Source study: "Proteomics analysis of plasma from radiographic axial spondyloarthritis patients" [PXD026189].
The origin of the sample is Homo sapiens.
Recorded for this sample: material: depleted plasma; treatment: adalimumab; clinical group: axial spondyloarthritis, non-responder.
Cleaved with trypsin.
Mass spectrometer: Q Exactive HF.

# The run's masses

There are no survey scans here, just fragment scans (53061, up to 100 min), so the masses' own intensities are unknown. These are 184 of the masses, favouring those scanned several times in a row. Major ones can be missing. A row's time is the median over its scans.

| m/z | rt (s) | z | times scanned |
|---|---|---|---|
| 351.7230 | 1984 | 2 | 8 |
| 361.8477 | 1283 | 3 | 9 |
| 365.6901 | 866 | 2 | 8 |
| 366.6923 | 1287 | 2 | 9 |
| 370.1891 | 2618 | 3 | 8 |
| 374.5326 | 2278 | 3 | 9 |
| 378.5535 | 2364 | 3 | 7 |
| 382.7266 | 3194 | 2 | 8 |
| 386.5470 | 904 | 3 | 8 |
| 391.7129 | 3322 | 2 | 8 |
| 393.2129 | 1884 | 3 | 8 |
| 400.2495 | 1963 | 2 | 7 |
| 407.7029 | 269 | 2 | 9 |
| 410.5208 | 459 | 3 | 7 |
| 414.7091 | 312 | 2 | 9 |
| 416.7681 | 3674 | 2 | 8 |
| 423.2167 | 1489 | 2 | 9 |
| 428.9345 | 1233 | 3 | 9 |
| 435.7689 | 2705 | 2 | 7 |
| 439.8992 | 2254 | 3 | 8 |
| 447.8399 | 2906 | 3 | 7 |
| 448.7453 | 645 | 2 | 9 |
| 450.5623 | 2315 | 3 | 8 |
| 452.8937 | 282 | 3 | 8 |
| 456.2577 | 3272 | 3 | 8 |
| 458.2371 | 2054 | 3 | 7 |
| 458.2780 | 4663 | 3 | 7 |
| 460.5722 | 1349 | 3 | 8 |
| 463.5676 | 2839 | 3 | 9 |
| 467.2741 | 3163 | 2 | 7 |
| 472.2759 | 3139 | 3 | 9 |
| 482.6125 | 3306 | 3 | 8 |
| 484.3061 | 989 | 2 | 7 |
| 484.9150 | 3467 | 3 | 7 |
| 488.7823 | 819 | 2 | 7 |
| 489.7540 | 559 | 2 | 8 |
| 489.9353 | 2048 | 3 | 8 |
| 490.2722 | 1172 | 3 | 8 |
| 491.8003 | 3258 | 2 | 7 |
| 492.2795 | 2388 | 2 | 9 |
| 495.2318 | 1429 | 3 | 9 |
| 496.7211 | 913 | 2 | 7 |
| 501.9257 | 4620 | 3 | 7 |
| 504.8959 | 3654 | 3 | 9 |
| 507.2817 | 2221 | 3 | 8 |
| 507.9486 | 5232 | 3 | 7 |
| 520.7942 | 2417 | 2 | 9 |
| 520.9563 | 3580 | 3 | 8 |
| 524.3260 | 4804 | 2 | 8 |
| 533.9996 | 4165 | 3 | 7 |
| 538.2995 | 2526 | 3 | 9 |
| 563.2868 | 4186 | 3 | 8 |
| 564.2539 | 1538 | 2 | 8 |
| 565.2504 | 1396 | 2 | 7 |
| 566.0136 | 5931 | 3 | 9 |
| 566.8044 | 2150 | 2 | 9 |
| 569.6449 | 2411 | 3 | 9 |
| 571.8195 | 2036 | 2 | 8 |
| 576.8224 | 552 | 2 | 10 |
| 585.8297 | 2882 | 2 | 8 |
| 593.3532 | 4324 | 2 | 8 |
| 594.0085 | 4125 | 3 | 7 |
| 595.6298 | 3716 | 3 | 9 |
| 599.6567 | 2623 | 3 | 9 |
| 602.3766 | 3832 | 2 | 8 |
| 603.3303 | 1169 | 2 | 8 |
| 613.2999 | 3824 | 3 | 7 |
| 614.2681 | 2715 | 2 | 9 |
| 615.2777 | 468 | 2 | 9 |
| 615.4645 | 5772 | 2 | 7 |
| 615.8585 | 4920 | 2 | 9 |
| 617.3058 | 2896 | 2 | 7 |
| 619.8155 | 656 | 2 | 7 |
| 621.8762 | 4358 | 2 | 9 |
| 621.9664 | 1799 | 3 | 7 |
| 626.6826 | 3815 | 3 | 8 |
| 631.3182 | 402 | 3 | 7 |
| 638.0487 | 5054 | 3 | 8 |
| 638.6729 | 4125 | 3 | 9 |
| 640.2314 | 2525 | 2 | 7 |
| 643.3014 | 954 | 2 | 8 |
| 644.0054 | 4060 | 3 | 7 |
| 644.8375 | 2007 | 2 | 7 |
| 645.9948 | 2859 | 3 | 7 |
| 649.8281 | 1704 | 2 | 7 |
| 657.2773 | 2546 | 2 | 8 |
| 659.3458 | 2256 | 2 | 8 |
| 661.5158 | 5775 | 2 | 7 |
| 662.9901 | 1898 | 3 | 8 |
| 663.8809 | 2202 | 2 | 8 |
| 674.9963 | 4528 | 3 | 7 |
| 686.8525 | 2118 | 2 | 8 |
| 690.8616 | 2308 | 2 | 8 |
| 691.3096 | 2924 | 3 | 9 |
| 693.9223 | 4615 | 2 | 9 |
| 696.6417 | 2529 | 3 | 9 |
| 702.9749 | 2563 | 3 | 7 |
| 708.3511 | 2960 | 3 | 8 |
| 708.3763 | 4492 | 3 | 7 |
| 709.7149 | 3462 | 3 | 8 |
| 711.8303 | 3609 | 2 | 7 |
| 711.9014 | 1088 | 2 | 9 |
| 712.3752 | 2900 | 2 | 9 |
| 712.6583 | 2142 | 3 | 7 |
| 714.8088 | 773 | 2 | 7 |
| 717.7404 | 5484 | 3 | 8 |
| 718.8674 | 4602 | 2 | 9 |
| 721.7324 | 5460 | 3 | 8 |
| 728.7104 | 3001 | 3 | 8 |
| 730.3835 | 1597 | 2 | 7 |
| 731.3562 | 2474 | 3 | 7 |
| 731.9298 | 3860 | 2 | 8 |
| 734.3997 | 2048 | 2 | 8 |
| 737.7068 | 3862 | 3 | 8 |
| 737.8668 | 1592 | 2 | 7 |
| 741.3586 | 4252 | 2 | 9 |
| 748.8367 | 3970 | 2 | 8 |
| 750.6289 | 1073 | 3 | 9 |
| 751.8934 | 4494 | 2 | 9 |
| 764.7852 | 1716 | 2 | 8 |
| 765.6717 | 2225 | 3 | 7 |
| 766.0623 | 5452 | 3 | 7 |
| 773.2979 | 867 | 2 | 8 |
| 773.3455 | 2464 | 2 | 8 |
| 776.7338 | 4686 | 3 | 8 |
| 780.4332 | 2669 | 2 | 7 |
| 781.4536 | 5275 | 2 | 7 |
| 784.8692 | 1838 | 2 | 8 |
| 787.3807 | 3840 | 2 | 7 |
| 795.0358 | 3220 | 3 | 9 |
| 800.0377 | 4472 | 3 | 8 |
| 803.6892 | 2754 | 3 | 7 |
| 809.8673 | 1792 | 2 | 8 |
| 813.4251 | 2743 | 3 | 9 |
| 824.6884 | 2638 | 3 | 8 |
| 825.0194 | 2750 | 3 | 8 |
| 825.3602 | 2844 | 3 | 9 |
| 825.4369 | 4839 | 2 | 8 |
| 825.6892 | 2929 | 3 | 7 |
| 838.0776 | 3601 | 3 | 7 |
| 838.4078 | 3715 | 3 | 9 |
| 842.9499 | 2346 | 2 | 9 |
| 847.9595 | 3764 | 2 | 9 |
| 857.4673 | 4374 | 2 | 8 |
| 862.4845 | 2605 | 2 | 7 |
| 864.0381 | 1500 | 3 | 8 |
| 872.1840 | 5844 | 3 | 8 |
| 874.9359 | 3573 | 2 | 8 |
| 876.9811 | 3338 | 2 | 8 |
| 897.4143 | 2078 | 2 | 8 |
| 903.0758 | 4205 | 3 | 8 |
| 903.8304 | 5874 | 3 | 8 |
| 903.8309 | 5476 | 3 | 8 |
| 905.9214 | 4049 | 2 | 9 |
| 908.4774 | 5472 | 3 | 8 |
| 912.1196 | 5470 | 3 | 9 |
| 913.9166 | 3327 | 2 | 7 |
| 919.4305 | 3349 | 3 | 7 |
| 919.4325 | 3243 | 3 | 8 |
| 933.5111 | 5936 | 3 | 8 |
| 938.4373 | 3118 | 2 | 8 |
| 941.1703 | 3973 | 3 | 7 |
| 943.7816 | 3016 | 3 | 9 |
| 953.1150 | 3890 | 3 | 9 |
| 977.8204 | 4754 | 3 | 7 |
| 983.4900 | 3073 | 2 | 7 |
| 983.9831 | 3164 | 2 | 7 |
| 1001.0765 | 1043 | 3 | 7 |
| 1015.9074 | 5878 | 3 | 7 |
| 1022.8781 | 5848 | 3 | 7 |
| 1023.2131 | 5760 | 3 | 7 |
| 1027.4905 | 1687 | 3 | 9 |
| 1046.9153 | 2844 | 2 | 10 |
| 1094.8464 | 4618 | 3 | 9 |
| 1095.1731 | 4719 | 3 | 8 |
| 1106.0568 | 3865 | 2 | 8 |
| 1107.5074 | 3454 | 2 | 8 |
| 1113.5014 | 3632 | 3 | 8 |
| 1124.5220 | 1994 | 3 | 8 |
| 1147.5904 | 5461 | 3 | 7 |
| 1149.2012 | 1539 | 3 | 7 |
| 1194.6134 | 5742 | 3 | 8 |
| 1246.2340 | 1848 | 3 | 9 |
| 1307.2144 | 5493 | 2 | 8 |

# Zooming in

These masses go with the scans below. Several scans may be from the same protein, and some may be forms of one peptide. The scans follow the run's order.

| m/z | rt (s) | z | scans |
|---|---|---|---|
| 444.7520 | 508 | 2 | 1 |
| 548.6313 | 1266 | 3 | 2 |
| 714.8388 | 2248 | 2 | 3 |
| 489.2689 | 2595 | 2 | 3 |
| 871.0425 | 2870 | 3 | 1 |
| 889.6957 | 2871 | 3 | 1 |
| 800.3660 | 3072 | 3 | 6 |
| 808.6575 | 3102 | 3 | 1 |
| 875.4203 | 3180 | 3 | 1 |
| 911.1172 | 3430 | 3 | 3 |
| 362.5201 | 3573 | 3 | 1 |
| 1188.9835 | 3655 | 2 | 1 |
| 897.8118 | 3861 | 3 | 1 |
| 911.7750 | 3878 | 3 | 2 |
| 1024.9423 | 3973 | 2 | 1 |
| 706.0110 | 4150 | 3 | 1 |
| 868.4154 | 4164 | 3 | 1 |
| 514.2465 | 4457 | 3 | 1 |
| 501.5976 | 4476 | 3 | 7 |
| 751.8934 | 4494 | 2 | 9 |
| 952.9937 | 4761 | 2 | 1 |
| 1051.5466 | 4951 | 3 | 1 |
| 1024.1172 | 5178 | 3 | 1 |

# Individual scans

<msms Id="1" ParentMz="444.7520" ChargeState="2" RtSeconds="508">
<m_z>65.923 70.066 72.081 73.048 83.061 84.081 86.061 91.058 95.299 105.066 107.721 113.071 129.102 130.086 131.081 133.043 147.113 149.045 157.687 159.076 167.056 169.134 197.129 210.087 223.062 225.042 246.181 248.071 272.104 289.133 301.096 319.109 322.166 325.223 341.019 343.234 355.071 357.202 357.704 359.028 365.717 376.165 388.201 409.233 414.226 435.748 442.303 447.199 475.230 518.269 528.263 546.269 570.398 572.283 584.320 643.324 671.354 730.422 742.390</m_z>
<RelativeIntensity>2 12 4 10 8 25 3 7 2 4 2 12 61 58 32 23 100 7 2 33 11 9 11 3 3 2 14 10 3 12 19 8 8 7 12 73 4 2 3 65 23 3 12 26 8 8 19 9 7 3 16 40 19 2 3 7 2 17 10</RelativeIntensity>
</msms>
Fragment annotation: 147.113 -> y1, 343.234 -> y3, 129.102 -> y1-H2O, 130.086 -> y1-NH3, 546.269 -> b5, 159.076 -> b2, 131.081 -> a2, 409.233 -> y7++, 84.081 -> imm. K-NH3, 133.043 -> imm. C(cam), 365.717 -> y6++, 442.303 -> y4, 570.398 -> y5, 301.096 -> b3-H2O, 730.422 -> y6, 528.263 -> b5-H2O, 246.181 -> y2, 70.066 -> imm. P, 289.133 -> int C(cam)K, 388.201 -> int C(cam)KV, 197.129 -> int VP, 248.071 -> int SC(cam), 742.390 -> b7, 169.134 -> int VP-CO, 447.199 -> b4, 322.166 -> b6++, 319.109 -> b3, 435.748 -> precursor-H2O++, 643.324 -> b6, 325.223 -> y3-H2O, 475.230 -> int SC(cam)KV, 72.081 -> imm. V, 376.165 -> int SC(cam)K, 357.202 -> y6-NH3++
Interpretation: ASC(cam)KVPVK (high, 99%)
Protein: Beta-2-glycoprotein 1 (APOH, P02749)

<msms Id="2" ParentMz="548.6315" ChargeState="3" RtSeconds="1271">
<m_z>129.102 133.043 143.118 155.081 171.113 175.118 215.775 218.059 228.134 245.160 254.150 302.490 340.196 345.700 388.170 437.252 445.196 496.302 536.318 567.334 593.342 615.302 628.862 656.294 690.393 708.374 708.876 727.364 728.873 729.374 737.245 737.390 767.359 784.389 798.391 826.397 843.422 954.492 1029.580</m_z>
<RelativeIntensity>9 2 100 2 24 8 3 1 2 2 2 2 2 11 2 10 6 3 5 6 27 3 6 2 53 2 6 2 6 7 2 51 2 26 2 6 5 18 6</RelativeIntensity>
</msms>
Fragment annotation: 143.118 -> a2, 690.393 -> y6, 737.390 -> y13++, 593.342 -> y5, 171.113 -> b2, 954.492 -> b9, 345.700 -> y6++, 437.252 -> y3, 175.118 -> y1, 729.374 -> y13-NH3++ isotope, 826.397 -> b8, 728.873 -> y13-NH3++, 708.876 -> y12++, 628.862 -> y11++, 1029.580 -> y9, 445.196 -> int GC(cam)AR, 536.318 -> y4, 615.302 -> b6, 496.302 -> int RPNK, 340.196 -> int PNK, 228.134 -> b3, 155.081 -> int PG, 133.043 -> imm. C(cam), 254.150 -> int PGV, 218.059 -> int GC(cam)
Interpretation: GLGC(cam)ARPNKPGVYVR (high, 99%)
Protein: Plasminogen (PLG, P00747)

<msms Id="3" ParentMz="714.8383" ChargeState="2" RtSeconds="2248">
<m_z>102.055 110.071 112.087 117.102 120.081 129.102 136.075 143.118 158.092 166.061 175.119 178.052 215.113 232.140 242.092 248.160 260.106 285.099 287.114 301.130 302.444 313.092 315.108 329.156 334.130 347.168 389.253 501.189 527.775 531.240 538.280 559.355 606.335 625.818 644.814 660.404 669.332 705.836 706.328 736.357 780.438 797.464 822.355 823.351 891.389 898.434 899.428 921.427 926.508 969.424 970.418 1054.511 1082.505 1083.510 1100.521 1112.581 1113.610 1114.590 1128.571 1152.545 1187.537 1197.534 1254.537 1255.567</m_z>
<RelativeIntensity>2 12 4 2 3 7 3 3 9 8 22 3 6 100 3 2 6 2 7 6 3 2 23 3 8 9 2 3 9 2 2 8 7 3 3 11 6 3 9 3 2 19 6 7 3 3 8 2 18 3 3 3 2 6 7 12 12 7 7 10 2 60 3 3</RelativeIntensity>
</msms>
Fragment annotation: 232.140 -> y2, 1197.534 -> b9, 175.119 -> y1, 1152.545 -> y9-NH3, 706.328 -> precursor-NH3++, 158.092 -> y1-NH3, 347.168 -> y3, 899.428 -> y7, 215.113 -> y2-NH3, 260.106 -> b2, 822.355 -> b6, 112.087 -> imm. R-NH3, 120.081 -> imm. F, 705.836 -> precursor-H2O++, 736.357 -> y6, 969.424 -> b7, 136.075 -> imm. Y, 329.156 -> y3-H2O, 1054.511 -> a8, 1082.505 -> b8, 102.055 -> imm. E
Interpretation: VC(cam)NRYEFLN(deam)GR (high, 99%)
Protein: Plasminogen (PLG, P00747)

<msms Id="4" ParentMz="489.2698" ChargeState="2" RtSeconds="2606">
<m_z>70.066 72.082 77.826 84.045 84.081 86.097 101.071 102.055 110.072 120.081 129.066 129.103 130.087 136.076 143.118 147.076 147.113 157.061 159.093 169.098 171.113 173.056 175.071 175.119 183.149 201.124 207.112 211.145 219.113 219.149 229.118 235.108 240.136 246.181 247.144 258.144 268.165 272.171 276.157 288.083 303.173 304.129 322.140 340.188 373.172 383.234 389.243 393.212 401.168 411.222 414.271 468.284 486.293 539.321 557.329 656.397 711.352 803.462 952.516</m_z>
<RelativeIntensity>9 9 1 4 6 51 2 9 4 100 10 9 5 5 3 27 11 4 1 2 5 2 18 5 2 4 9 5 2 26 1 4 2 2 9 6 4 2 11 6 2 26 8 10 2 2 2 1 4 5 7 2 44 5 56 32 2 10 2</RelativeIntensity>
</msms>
Fragment annotation: 120.081 -> imm. F, 557.329 -> y5, 86.097 -> imm. L/I, 486.293 -> y4, 656.397 -> y6, 147.076 -> a2, 304.129 -> b3-H2O, 219.149 -> int FV-CO, 175.071 -> b2, 147.113 -> y1, 276.157 -> y2, 803.462 -> y7, 340.188 -> int PLE, 72.082 -> imm. V, 129.103 -> y1-H2O, 102.055 -> imm. E, 247.144 -> int FV, 70.066 -> imm. P, 207.112 -> int SF-CO, 322.140 -> b3, 84.081 -> imm. K-NH3, 258.144 -> y2-H2O, 211.145 -> int PL, 130.087 -> y1-NH3, 411.222 -> int APLE, 171.113 -> int VA, 539.321 -> y5-H2O, 84.045 -> imm. E-H2O, 268.165 -> int VAP, 235.108 -> int SF, 157.061 -> b2-H2O, 143.118 -> int VA-CO, 183.149 -> int PL-CO, 468.284 -> y4-H2O, 169.098 -> int AP, 389.243 -> y3
Interpretation: SSFVAPLEK (high, 99%)
Protein: Pigment epithelium-derived factor (SERPINF1, P36955)

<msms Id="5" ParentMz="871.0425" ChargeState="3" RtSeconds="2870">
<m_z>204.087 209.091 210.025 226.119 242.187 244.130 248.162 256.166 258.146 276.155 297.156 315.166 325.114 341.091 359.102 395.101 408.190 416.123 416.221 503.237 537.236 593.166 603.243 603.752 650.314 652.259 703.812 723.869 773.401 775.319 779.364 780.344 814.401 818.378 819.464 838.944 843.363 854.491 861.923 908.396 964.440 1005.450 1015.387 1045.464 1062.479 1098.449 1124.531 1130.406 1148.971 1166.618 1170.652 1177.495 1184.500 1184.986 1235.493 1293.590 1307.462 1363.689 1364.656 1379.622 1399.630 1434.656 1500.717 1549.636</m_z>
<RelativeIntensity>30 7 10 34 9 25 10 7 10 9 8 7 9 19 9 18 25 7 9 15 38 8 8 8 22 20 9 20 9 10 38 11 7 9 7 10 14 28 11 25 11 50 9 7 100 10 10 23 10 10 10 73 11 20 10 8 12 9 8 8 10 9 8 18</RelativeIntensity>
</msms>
Fragment annotation: 1062.479 -> y9, 1177.495 -> y10, 1005.450 -> y8, 779.364 -> y6, 537.236 -> y4, 226.119 -> b2-H2O, 908.396 -> y7, 408.190 -> y3, 244.130 -> b2, 650.314 -> y5, 652.259 -> b12-H2O++, 1549.636 -> b14, 503.237 -> y8++, 843.363 -> b16-H2O++, 1184.500 -> y21++, 780.344 -> b7, 775.319 -> b14++, 1098.449 -> y19++, 1148.971 -> y20++, 248.162 -> y2, 416.221 -> b4, 297.156 -> b3-H2O, 315.166 -> b3, 1045.464 -> y9-NH3
Interpretation: DKATFGC(cam)HD(-h2o)GYSLDGPEEIEC(cam)TK (low, 45%); alternatively DKATFGC(cam)HDGYS(-h2o)LDGPEEIEC(cam)TK (very low, 35%)
Positional isomers that this scan does not fully resolve.
Protein: Beta-2-glycoprotein 1 (APOH, P02749)

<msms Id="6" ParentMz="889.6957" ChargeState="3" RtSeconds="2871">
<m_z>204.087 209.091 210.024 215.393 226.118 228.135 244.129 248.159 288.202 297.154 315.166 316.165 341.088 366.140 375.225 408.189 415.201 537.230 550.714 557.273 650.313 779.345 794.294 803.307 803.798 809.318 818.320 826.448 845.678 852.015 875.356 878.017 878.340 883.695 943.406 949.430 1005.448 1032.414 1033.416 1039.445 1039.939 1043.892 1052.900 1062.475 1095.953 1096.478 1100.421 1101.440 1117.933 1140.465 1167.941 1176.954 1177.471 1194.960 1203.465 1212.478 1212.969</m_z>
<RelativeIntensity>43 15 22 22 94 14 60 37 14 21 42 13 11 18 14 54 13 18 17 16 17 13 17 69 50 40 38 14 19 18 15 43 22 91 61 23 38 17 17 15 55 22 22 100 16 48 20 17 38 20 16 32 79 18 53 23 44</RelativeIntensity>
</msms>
Fragment annotation: 1062.475 -> y9, 226.118 -> b2-H2O, 883.695 -> precursor-H2O+++, 803.307 -> b14++, 244.129 -> b2, 408.189 -> y3, 1203.465 -> y21-H2O++, 315.166 -> b3, 809.318 -> y14-H2O++, 818.320 -> y14++, 1005.448 -> y8, 1117.933 -> y19-NH3++, 248.159 -> y2, 1176.954 -> y20++, 1212.478 -> y21++, 1052.900 -> y18++, 1043.892 -> y18-H2O++, 297.154 -> b3-H2O, 537.230 -> y4, 794.294 -> b14-H2O++, 1033.416 -> b9 isotope, 650.313 -> y5, 1032.414 -> b9, 1167.941 -> y20-H2O++, 779.345 -> y6
Interpretation: DKATFGC(cam)HDGYSLDGPEEIEC(cam)TK with a potassium ion in place of a proton (+37.956 Da); the site is not settled (fairly high, 90%)
Protein: Beta-2-glycoprotein 1 (APOH, P02749)

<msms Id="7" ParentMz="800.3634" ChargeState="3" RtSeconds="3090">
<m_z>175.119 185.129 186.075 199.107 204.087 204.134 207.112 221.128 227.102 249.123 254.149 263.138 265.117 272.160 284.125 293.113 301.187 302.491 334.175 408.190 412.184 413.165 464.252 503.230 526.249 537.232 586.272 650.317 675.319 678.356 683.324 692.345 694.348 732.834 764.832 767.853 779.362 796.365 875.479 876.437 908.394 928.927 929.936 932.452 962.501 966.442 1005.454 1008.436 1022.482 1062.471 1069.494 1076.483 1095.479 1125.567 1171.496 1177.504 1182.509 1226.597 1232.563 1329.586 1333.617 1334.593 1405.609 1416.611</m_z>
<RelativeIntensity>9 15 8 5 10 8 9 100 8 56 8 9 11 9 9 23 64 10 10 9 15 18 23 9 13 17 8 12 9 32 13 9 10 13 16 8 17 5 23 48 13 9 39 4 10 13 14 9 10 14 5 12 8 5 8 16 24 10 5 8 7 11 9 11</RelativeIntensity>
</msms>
Fragment annotation: 221.128 -> a2, 249.123 -> b2, 929.936 -> y16++, 413.165 -> int EPGE, 537.232 -> int FYEP, 779.362 -> y13-H2O++, 412.184 -> b3, 526.249 -> y9-H2O++, 694.348 -> y6, 175.119 -> y1, 284.125 -> int EPG, 1333.617 -> y11, 1232.563 -> y10, 1069.494 -> y9
Interpretation: TFYEPGEEITYSC(cam)KP(ox)GYVSR (very low, 35%)
Protein: Beta-2-glycoprotein 1 (APOH, P02749), if the peptide is right

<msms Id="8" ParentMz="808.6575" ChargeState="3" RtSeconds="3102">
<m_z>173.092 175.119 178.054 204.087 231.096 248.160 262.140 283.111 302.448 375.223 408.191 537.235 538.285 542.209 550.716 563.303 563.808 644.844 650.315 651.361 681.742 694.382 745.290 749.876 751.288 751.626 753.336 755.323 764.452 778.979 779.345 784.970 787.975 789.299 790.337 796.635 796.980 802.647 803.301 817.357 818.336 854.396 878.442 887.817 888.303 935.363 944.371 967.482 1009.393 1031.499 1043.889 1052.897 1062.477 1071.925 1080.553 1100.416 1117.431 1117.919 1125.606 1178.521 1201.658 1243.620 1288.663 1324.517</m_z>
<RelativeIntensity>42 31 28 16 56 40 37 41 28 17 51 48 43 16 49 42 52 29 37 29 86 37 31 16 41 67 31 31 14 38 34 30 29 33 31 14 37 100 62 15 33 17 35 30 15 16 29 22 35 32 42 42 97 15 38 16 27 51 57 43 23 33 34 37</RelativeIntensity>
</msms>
Fragment annotation: 802.647 -> precursor-H2O+++, 1117.919 -> y19-NH3++, 408.191 -> y3, 550.716 -> y9++, 537.235 -> y4, 1052.897 -> y18++, 173.092 -> b2, 1043.889 -> y18-H2O++, 248.160 -> y2, 650.315 -> y5, 1324.517 -> b12, 1009.393 -> b9, 789.299 -> b7, 818.336 -> y14++, 887.817 -> b16++, 944.371 -> b17++, 1117.431 -> y19-H2O++, 1100.416 -> y9, 542.209 -> y9-NH3++, 935.363 -> b17-H2O++
Interpretation: ATFGC(cam)HDGYSLDGPEEIEC(cam)TK with a potassium ion in place of a proton (+37.956 Da); the site is not settled (low, 40%)
Protein: Beta-2-glycoprotein 1 (APOH, P02749), if the peptide is right

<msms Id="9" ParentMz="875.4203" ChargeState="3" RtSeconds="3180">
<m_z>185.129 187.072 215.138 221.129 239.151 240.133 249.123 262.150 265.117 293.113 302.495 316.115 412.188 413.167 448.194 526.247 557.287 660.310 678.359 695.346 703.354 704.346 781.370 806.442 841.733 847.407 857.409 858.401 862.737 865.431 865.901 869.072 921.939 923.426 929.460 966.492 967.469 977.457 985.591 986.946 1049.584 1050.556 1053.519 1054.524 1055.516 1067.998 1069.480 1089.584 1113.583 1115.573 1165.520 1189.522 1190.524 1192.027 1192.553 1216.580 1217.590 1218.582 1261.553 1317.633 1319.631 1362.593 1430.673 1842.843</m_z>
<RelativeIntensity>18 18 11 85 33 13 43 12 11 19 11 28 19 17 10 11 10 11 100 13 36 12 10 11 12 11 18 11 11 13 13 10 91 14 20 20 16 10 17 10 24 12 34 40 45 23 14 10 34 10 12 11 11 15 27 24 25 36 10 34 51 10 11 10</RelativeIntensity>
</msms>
Fragment annotation: 678.359 -> y6, 921.939 -> y16++, 1054.524 -> y9 isotope, 1053.519 -> y9, 1317.633 -> y11, 316.115 -> int GEE, 1217.590 -> y10 isotope, 1216.580 -> y10, 1067.998 -> y18++, 966.492 -> y8, 412.188 -> int TFY, 413.167 -> int EPGE, 1192.027 -> y20++, 262.150 -> y2, 806.442 -> y7, 1842.843 -> y16, 977.457 -> y17-H2O++
Interpretation: LKTFYEPGEEITYSC(cam)KPGYVSR (fairly high, 90%)
Protein: Beta-2-glycoprotein 1 (APOH, P02749)

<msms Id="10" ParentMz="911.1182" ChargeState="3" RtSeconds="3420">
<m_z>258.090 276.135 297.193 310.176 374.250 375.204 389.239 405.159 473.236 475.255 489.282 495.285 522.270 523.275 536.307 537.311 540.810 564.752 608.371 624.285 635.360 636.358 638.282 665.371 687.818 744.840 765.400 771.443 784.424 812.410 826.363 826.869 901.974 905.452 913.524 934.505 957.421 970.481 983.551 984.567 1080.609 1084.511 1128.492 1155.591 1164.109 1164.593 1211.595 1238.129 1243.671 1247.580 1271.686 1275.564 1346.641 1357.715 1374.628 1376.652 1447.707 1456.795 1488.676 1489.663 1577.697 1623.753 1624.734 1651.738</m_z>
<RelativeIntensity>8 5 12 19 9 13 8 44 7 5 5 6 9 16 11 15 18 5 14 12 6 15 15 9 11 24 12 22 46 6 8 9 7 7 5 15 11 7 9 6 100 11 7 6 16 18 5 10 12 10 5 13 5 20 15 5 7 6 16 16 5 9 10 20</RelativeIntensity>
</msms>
Fragment annotation: 1080.609 -> y9, 784.424 -> y6, 405.159 -> b3, 744.840 -> b13++, 1357.715 -> y11, 1651.738 -> b14, 310.176 -> y2, 540.810 -> y9++, 1488.676 -> b13, 1164.109 -> y20++, 638.282 -> b11++, 1374.628 -> b12, 1275.564 -> b11, 1243.671 -> y10, 297.193 -> int PAK, 687.818 -> b12++, 957.421 -> b8, 983.551 -> y8, 826.869 -> b14++ isotope, 258.090 -> b2, 826.363 -> b14++, 1128.492 -> b10, 473.236 -> y3, 905.452 -> precursor-NH3+++, 1155.591 -> y20-NH3++, 1456.795 -> y12, 475.255 -> int PTLY, 1346.641 -> a12, 1211.595 -> b21++, 564.752 -> b10++
Interpretation: C(cam)PFPSRPDNGFVNYPAKPTLYYK (high, 99%)
Protein: Beta-2-glycoprotein 1 (APOH, P02749)

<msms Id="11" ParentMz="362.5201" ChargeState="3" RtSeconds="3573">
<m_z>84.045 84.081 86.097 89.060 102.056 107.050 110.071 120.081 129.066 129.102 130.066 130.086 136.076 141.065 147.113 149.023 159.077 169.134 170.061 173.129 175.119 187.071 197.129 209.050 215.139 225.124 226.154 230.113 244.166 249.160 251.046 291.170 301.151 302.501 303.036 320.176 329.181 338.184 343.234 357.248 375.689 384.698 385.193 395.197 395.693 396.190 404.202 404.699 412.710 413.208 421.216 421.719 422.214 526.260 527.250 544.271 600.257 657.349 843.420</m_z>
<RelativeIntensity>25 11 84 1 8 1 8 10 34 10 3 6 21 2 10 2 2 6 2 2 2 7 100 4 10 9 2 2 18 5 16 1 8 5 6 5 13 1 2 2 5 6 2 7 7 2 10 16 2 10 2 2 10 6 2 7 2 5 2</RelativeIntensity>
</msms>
Fragment annotation: 197.129 -> y3++, 84.045 -> imm. E-H2O, 84.081 -> imm. K-NH3, 147.113 -> y1, 120.081 -> imm. F, 129.102 -> y1-H2O, 102.056 -> imm. E, 130.086 -> y1-NH3, 421.719 -> y7++ isotope, 421.216 -> y7++, 396.190 -> b7++, 291.170 -> y5++
Interpretation: KDMESTVFK selected as M+1 (low, 45%)
Protein: Coiled-coil domain-containing protein 148 (CCDC148, Q8NFR7), if the peptide is right

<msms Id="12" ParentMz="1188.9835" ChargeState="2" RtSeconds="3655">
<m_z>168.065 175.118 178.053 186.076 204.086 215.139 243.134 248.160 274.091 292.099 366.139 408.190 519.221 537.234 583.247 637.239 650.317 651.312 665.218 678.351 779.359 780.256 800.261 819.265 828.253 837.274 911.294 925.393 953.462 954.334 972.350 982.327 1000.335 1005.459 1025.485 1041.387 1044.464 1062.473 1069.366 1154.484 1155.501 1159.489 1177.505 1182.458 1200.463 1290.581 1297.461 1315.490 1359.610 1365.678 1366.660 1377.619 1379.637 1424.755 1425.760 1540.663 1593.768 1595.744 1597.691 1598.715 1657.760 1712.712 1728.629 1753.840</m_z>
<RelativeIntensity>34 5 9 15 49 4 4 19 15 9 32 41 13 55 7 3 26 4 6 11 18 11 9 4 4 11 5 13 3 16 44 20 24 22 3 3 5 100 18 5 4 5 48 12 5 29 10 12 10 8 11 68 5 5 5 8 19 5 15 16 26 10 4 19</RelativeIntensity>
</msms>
Compared with scan 6, this peptide measures about 290.11 Da lighter. The peaks in common include that scan's y2, y3, y4, y5, y6, y8 and y9.
Fragment annotation: 1062.473 -> y9, 1377.619 -> y12, 537.234 -> y4, 1177.505 -> y10, 972.350 -> a9, 408.190 -> y3, 1290.581 -> y11, 650.317 -> y5, 1000.335 -> b9, 1005.459 -> y8, 982.327 -> b9-H2O, 248.160 -> y2, 779.359 -> y6, 1069.366 -> b10-H2O, 1597.691 -> y14, 519.221 -> y4-H2O, 925.393 -> y16++, 1315.490 -> b12, 1182.458 -> b11-H2O, 780.256 -> b7, 837.274 -> b8, 1712.712 -> y15, 1359.610 -> y12-H2O, 1297.461 -> b12-H2O, 1540.663 -> y13, 1200.463 -> b11, 1159.489 -> y10-H2O, 1044.464 -> y9-H2O, 819.265 -> b8-H2O, 243.134 -> int EI, 215.139 -> int EI-CO
Interpretation: ATFGC(triox)HDGYSLDGPEEIEC(cam)TK (fairly high, 85%)
Protein: Beta-2-glycoprotein 1 (APOH, P02749)

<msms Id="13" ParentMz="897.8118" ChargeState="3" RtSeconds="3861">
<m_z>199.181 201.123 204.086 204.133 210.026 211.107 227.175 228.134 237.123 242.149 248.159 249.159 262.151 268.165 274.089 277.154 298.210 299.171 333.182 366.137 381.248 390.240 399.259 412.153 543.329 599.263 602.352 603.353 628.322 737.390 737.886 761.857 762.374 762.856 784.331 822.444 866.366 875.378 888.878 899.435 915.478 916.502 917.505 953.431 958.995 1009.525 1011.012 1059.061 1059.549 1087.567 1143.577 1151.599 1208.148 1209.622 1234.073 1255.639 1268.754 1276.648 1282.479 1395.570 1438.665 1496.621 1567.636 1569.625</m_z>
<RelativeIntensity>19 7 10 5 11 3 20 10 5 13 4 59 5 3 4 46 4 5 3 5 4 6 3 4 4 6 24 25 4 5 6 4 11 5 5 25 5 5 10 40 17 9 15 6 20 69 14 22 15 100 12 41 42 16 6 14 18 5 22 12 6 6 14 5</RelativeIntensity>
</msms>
Fragment annotation: 1087.567 -> y20++, 1009.525 -> y18++, 249.159 -> a2, 277.154 -> b2, 1208.148 -> y22++, 1151.599 -> y21++, 822.444 -> y15++, 1059.061 -> y19++, 227.175 -> int IL, 958.995 -> y17++, 199.181 -> int IL-CO, 915.478 -> y16++, 1209.622 -> b22++, 242.149 -> int LQ, 228.134 -> int GLG, 201.123 -> int VT, 390.240 -> b3, 737.886 -> y13++ isotope, 299.171 -> int LQG, 737.390 -> y13++
Interpretation: YILQGVTSWGLGC(cam)ARPNKPGVYVR (fairly high, 90%)
Protein: Plasminogen (PLG, P00747)

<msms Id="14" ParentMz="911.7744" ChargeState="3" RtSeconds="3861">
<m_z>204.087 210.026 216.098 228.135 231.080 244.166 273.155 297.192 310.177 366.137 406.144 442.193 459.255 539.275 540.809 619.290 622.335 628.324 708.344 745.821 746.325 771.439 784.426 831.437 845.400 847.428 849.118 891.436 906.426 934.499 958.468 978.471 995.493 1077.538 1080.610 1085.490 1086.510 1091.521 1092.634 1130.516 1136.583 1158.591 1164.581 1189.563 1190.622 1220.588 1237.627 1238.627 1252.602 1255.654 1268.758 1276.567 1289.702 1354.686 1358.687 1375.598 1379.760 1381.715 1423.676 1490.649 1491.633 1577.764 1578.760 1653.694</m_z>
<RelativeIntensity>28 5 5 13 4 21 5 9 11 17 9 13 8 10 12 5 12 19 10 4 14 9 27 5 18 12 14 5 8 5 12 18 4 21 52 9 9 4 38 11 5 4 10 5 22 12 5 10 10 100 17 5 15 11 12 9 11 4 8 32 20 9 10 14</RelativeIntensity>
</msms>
Fragment annotation: nothing assigned
Interpretation: unidentified

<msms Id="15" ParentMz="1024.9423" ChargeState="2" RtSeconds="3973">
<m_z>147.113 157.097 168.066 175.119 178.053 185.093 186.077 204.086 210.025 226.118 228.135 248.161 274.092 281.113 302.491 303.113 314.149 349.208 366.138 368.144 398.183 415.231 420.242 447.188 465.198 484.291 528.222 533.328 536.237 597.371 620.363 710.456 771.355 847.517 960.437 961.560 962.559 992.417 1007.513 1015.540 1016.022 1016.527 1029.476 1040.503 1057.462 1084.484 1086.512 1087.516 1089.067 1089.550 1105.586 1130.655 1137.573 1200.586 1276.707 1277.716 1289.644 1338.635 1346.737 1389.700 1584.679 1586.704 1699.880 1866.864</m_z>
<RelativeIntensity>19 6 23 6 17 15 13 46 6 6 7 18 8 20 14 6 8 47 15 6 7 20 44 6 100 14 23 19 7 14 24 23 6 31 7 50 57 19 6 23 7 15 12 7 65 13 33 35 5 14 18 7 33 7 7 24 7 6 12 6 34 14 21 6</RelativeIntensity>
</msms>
Fragment annotation: 465.198 -> y4, 1057.462 -> b8, 1584.679 -> b13, 528.222 -> int PQC(cam)AA, 281.113 -> y2, 992.417 -> y9, 1029.476 -> a8, 536.237 -> y5, 447.188 -> y4-H2O, 368.144 -> y3, 303.113 -> int C(cam)AA
Interpretation: KLYDYC(cam)DVPQC(cam)AAPSFD (fairly high, 85%)
Protein: Plasminogen (PLG, P00747)

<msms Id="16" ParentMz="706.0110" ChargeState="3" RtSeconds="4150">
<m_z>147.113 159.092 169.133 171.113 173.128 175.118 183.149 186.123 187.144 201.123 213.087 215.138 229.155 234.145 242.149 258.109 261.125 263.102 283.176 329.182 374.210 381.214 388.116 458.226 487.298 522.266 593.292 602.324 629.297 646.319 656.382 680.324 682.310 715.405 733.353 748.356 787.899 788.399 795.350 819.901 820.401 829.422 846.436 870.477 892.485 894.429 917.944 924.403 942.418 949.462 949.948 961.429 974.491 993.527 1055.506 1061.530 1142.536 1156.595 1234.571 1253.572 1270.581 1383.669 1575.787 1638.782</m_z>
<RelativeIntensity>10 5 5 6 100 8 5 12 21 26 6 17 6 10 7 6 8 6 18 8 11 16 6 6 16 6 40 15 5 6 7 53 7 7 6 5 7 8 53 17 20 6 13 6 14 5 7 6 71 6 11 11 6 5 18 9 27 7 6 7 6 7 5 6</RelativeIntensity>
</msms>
Fragment annotation: 173.128 -> a2, 942.418 -> y8, 795.350 -> y7, 680.324 -> y6, 593.292 -> y5, 1142.536 -> y10, 201.123 -> b2, 1055.506 -> y9, 381.214 -> y3, 846.436 -> b7, 949.948 -> y16-NH3++, 234.145 -> y2, 147.113 -> y1, 1061.530 -> b9, 329.182 -> b3, 1156.595 -> b10-H2O, 242.149 -> int LQ, 1383.669 -> y12, 1253.572 -> y11-NH3, 924.403 -> y8-H2O, 258.109 -> int QE, 829.422 -> b7-NH3, 1270.581 -> y11, 213.087 -> int PD, 974.491 -> b8, 263.102 -> int FD, 522.266 -> b9-H2O++, 733.353 -> b6, 458.226 -> b4, 949.462 -> y16-H2O++, 894.429 -> y15++
Interpretation: SLQEM(ox)KLQSLFDSPDFSK (high, 99%)
Protein: Pigment epithelium-derived factor (SERPINF1, P36955)

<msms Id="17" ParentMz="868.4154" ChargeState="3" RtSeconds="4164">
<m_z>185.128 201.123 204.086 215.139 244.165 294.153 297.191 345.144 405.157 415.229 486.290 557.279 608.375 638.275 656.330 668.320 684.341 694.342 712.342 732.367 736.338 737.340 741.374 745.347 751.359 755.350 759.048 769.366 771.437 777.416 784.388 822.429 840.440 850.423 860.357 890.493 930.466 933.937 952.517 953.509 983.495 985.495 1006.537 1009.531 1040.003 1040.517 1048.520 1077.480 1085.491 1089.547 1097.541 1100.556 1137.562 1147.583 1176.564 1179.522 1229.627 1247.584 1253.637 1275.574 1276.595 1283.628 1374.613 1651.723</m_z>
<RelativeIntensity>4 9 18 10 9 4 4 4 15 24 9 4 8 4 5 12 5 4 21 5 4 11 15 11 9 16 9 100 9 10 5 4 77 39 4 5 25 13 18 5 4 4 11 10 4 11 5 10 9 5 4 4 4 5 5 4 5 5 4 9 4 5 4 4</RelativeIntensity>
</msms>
Relative to scan 10, the neutral mass is about 128.11 Da lighter. Shared peaks include that scan's b3, b11, b11++, b12 and b14. Moved by the same mass: scan 10's y6 to 656.330 (y5 here), y9 to 952.517 (y8 here), y11 to 1229.627 (y10 here).
Fragment annotation: 952.517 -> y8, 405.157 -> b3, 745.347 -> b6, 1275.574 -> b11, 656.330 -> y5, 1229.627 -> y10, 1374.613 -> b12, 638.275 -> b11++, 345.144 -> y2, 1651.723 -> b14, 736.338 -> b13-NH3++
Interpretation: C(cam)PFPSRPDNGFVNYPAKPTLYY (medium, 75%)
Protein: Beta-2-glycoprotein 1 (APOH, P02749), if the peptide is right

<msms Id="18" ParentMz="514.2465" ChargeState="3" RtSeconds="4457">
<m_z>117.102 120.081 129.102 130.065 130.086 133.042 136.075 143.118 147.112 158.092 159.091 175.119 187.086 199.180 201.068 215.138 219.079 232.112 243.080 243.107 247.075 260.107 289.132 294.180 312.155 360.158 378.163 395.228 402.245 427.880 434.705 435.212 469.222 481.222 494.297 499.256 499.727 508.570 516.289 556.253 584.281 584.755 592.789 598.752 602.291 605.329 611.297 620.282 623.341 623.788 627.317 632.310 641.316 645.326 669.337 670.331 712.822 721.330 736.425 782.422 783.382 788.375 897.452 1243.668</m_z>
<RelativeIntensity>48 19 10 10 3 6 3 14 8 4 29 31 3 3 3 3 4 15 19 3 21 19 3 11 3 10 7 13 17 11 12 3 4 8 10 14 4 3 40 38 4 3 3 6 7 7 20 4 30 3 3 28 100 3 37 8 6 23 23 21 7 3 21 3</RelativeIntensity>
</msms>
Fragment annotation: 641.316 -> y12++, 516.289 -> y5, 175.119 -> y1, 632.310 -> y12-H2O++, 721.330 -> y13++, 120.081 -> imm. F, 260.107 -> b2, 402.245 -> y4, 232.112 -> a2, 499.256 -> y5-NH3, 427.880 -> y12+++, 481.222 -> y13+++, 133.042 -> imm. C(cam), 712.822 -> y13-NH3++, 158.092 -> y1-NH3, 584.281 -> y11-NH3++, 592.789 -> y11++, 508.570 -> precursor-NH3+++, 243.107 -> int NGA
Interpretation: VC(cam)PFAGILENGAVR with a calcium ion in place of two protons (+37.947 Da) (unlocalised) (low, 40%)
Protein: Beta-2-glycoprotein 1 (APOH, P02749), if the peptide is right

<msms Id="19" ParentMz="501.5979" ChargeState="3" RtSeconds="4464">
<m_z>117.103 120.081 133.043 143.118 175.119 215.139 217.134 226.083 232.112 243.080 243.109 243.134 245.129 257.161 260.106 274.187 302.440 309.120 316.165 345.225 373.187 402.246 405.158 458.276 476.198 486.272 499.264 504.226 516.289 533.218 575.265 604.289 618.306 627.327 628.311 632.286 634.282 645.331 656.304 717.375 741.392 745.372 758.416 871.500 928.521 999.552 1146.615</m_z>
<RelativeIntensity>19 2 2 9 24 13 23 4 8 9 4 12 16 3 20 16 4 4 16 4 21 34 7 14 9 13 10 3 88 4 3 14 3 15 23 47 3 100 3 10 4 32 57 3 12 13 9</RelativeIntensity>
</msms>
Fragment annotation: 645.331 -> y6, 516.289 -> y5, 758.416 -> y7, 632.286 -> b6, 402.246 -> y4, 745.372 -> b7, 175.119 -> y1, 217.134 -> int PF-CO, 628.311 -> y6-NH3, 373.187 -> int PFAG, 260.106 -> b2, 316.165 -> int PFA, 274.187 -> y2, 245.129 -> int PF, 627.327 -> y6-H2O, 604.289 -> a6, 215.139 -> int LE-CO, 999.552 -> y10, 486.272 -> int PFAGI, 243.134 -> int LE, 928.521 -> y9, 499.264 -> y5-NH3, 717.375 -> a7, 476.198 -> int C(cam)PFA, 232.112 -> a2, 405.158 -> int C(cam)PF, 741.392 -> y7-NH3, 243.109 -> int NGA, 345.225 -> y3, 257.161 -> y2-NH3, 575.265 -> b5, 871.500 -> y8, 504.226 -> b4, 133.043 -> imm. C(cam), 120.081 -> imm. F
Interpretation: VC(cam)PFAGILENGAVR (high, 99%)
Protein: Beta-2-glycoprotein 1 (APOH, P02749)

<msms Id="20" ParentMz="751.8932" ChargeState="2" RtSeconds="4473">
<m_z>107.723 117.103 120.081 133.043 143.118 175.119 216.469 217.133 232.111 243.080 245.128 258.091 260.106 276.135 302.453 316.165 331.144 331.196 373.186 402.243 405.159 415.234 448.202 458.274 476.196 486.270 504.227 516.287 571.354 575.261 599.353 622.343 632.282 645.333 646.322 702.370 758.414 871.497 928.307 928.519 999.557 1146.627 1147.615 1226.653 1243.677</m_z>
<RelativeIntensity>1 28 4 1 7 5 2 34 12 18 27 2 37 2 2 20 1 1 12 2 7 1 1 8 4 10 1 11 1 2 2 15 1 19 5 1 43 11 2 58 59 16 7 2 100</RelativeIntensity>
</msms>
Same neutral mass as scan 19, in a different charge state and at about the same time. Recurring here: scan 19's y1, y4, y5, y6, y7, y8, y9 and y10.
Fragment annotation: 1243.677 -> y12, 999.557 -> y10, 928.519 -> y9, 758.414 -> y7, 260.106 -> b2, 217.133 -> int PF-CO, 245.128 -> int PF, 316.165 -> int PFA, 645.333 -> y6, 1146.627 -> y11, 622.343 -> y12++, 232.111 -> a2, 373.186 -> int PFAG, 871.497 -> y8, 516.287 -> y5, 486.270 -> int PFAGI, 405.159 -> int C(cam)PF, 175.119 -> y1, 476.196 -> int C(cam)PFA, 120.081 -> imm. F, 402.243 -> y4, 575.261 -> b5, 258.091 -> int C(cam)P, 599.353 -> int PFAGIL, 1226.653 -> y12-NH3, 276.135 -> int FAG, 632.282 -> b6, 133.043 -> imm. C(cam), 504.227 -> b4
Interpretation: VC(cam)PFAGILENGAVR (high, 99%)
Protein: Beta-2-glycoprotein 1 (APOH, P02749)

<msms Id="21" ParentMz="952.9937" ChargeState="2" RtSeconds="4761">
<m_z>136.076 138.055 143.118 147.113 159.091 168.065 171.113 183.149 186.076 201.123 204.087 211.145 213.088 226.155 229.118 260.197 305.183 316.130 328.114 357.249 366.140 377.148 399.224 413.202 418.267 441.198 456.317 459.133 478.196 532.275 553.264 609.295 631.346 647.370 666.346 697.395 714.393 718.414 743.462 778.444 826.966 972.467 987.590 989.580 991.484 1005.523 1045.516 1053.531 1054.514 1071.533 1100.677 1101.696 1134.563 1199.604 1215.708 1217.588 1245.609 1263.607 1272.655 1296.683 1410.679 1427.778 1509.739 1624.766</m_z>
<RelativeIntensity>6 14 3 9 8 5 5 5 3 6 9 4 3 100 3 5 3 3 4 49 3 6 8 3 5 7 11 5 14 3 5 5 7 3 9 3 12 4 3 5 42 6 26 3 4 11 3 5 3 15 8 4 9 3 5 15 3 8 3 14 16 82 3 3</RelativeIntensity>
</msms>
Fragment annotation: 226.155 -> int PK, 1427.778 -> y13, 357.249 -> y3, 826.966 -> y15++, 987.590 -> y9, 478.196 -> b4, 714.393 -> y13++, 456.317 -> y4, 147.113 -> y1, 666.346 -> int PKPDDL, 1100.677 -> y10, 631.346 -> int PFSTVV, 441.198 -> int PDDL, 377.148 -> int C(triox)PK, 201.123 -> int TV, 553.264 -> int PKPDD, 778.444 -> y14++, 1215.708 -> y11, 260.197 -> y2, 183.149 -> int LP-CO, 211.145 -> int LP, 328.114 -> int PDD, 743.462 -> y7, 213.088 -> int PD, 532.275 -> int PFSTV, 229.118 -> int DL
Interpretation: TC(triox)PKPDDLPFSTVVPLK (fairly high, 85%)
Protein: Beta-2-glycoprotein 1 (APOH, P02749)

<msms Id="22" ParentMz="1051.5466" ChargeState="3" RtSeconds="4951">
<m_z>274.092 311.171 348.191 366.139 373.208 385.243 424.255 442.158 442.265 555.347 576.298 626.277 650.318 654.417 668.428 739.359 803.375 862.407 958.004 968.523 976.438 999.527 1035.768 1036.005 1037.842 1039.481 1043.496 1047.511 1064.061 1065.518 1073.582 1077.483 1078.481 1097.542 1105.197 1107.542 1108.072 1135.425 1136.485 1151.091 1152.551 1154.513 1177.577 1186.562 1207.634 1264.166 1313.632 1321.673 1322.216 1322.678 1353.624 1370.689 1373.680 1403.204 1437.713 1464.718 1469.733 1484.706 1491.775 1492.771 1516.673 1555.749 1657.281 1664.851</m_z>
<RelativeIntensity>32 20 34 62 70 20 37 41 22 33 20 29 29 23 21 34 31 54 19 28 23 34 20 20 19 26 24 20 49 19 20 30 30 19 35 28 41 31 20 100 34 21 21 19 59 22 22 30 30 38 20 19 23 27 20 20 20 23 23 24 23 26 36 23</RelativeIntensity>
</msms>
Fragment annotation: nothing assigned
Interpretation: unassigned

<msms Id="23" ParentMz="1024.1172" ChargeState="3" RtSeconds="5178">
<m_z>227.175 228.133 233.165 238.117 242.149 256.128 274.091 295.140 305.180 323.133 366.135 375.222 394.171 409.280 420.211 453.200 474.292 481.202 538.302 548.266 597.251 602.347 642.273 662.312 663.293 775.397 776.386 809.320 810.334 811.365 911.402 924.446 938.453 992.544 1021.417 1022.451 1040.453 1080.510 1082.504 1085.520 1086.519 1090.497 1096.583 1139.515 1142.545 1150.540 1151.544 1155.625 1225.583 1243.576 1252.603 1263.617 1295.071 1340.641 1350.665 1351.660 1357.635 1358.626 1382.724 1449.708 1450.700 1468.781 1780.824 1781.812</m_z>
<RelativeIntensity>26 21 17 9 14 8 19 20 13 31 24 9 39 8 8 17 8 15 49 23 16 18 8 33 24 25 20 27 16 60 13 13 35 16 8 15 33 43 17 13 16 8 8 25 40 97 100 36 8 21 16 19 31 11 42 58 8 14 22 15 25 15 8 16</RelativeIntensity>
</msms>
Fragment annotation: 1142.545 -> y11, 938.453 -> y9, 662.312 -> y7, 775.397 -> y8, 548.266 -> y6, 1243.576 -> y12, 1086.519 -> y10 isotope, 911.402 -> y17-NH3++, 305.180 -> y3, 1085.520 -> y10, 1225.583 -> y12-H2O, 642.273 -> b5, 420.211 -> y4, 1357.635 -> y13
Interpretation: YTTFEYPN(deam)TISFSC(cam)NTGFYLNGADSAK selected as M+1 (low, 45%); alternatively YTTFEYPN(deam)TISFSC(cam)N(deam)TGFYLNGADSAK (very low, 25%); alternatively YTTFEYPNTISFSC(cam)N(deam)TGFYLNGADSAK selected as M+1 (very low, 15%)
The 1 Da shift has two readings: isotope or deamidation.
Protein: Beta-2-glycoprotein 1 (APOH, P02749)

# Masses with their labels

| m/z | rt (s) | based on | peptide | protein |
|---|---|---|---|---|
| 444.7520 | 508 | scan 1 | ASC(cam)KVPVK | APOH |
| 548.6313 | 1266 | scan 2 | GLGC(cam)ARPNKPGVYVR | PLG |
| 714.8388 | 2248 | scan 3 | VC(cam)NRYEFLN(deam)GR | PLG |
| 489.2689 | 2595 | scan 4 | SSFVAPLEK | SERPINF1 |
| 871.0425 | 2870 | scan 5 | DKATFGC(cam)HD(-h2o)GYSLDGPEEIEC(cam)TK (site uncertain) | APOH |
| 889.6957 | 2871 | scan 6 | DKATFGC(cam)HDGYSLDGPEEIEC(cam)TK with a potassium ion in place of a proton (+37.956 Da); the site is not settled | APOH |
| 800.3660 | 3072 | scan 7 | TFYEPGEEITYSC(cam)KP(ox)GYVSR (only a guess) | APOH, if the peptide is right |
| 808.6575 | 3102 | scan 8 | ATFGC(cam)HDGYSLDGPEEIEC(cam)TK plus a potassium ion in place of a proton (+37.956 Da), site not determined (only a guess) | APOH, if the peptide is right |
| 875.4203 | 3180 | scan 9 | LKTFYEPGEEITYSC(cam)KPGYVSR | APOH |
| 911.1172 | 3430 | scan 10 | C(cam)PFPSRPDNGFVNYPAKPTLYYK | APOH |
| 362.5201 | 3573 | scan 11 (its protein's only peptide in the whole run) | KDMESTVFK selected as M+1 (only a guess) | CCDC148, if the peptide is right (rests on one peptide) |
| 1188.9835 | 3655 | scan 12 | ATFGC(triox)HDGYSLDGPEEIEC(cam)TK | APOH |
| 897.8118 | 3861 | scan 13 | YILQGVTSWGLGC(cam)ARPNKPGVYVR | PLG |
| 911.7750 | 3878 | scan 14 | unlabelled | - |
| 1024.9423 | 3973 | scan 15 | KLYDYC(cam)DVPQC(cam)AAPSFD | PLG |
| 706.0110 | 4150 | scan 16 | SLQEM(ox)KLQSLFDSPDFSK | SERPINF1 |
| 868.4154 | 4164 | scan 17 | C(cam)PFPSRPDNGFVNYPAKPTLYY (uncertain) | APOH, if the peptide is right |
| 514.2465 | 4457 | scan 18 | VC(cam)PFAGILENGAVR with a calcium ion in place of two protons (+37.947 Da) (unlocalised) (only a guess) | APOH, if the peptide is right |
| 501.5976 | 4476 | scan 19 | VC(cam)PFAGILENGAVR | APOH |
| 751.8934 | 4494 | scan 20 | VC(cam)PFAGILENGAVR | APOH |
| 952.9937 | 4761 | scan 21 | TC(triox)PKPDDLPFSTVVPLK | APOH |
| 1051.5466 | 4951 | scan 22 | unlabelled | - |
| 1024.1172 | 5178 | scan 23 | YTTFEYPN(deam)TISFSC(cam)NTGFYLNGADSAK selected as M+1 (uncertain) | APOH |

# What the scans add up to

- Scans 1, 5, 6, 9, 10, 12, 19, 20, 21 and 23: 8 peptides of Beta-2-glycoprotein 1 (APOH, P02749). These scans cover residues 22-58, 83-123, 205-250 and 262-269 of its 345 residues. Scans 7, 8, 17 and 18 may belong here too.
- Scans 2, 3, 13 and 15: 4 peptides of Plasminogen (PLG, P00747). These scans cover residues 550-566, 728-738 and 772-795 of its 810 residues.
- Scans 4 and 16: 2 peptides of Pigment epithelium-derived factor (SERPINF1, P36955). These scans cover residues 152-160 and 328-345 of its 418 residues.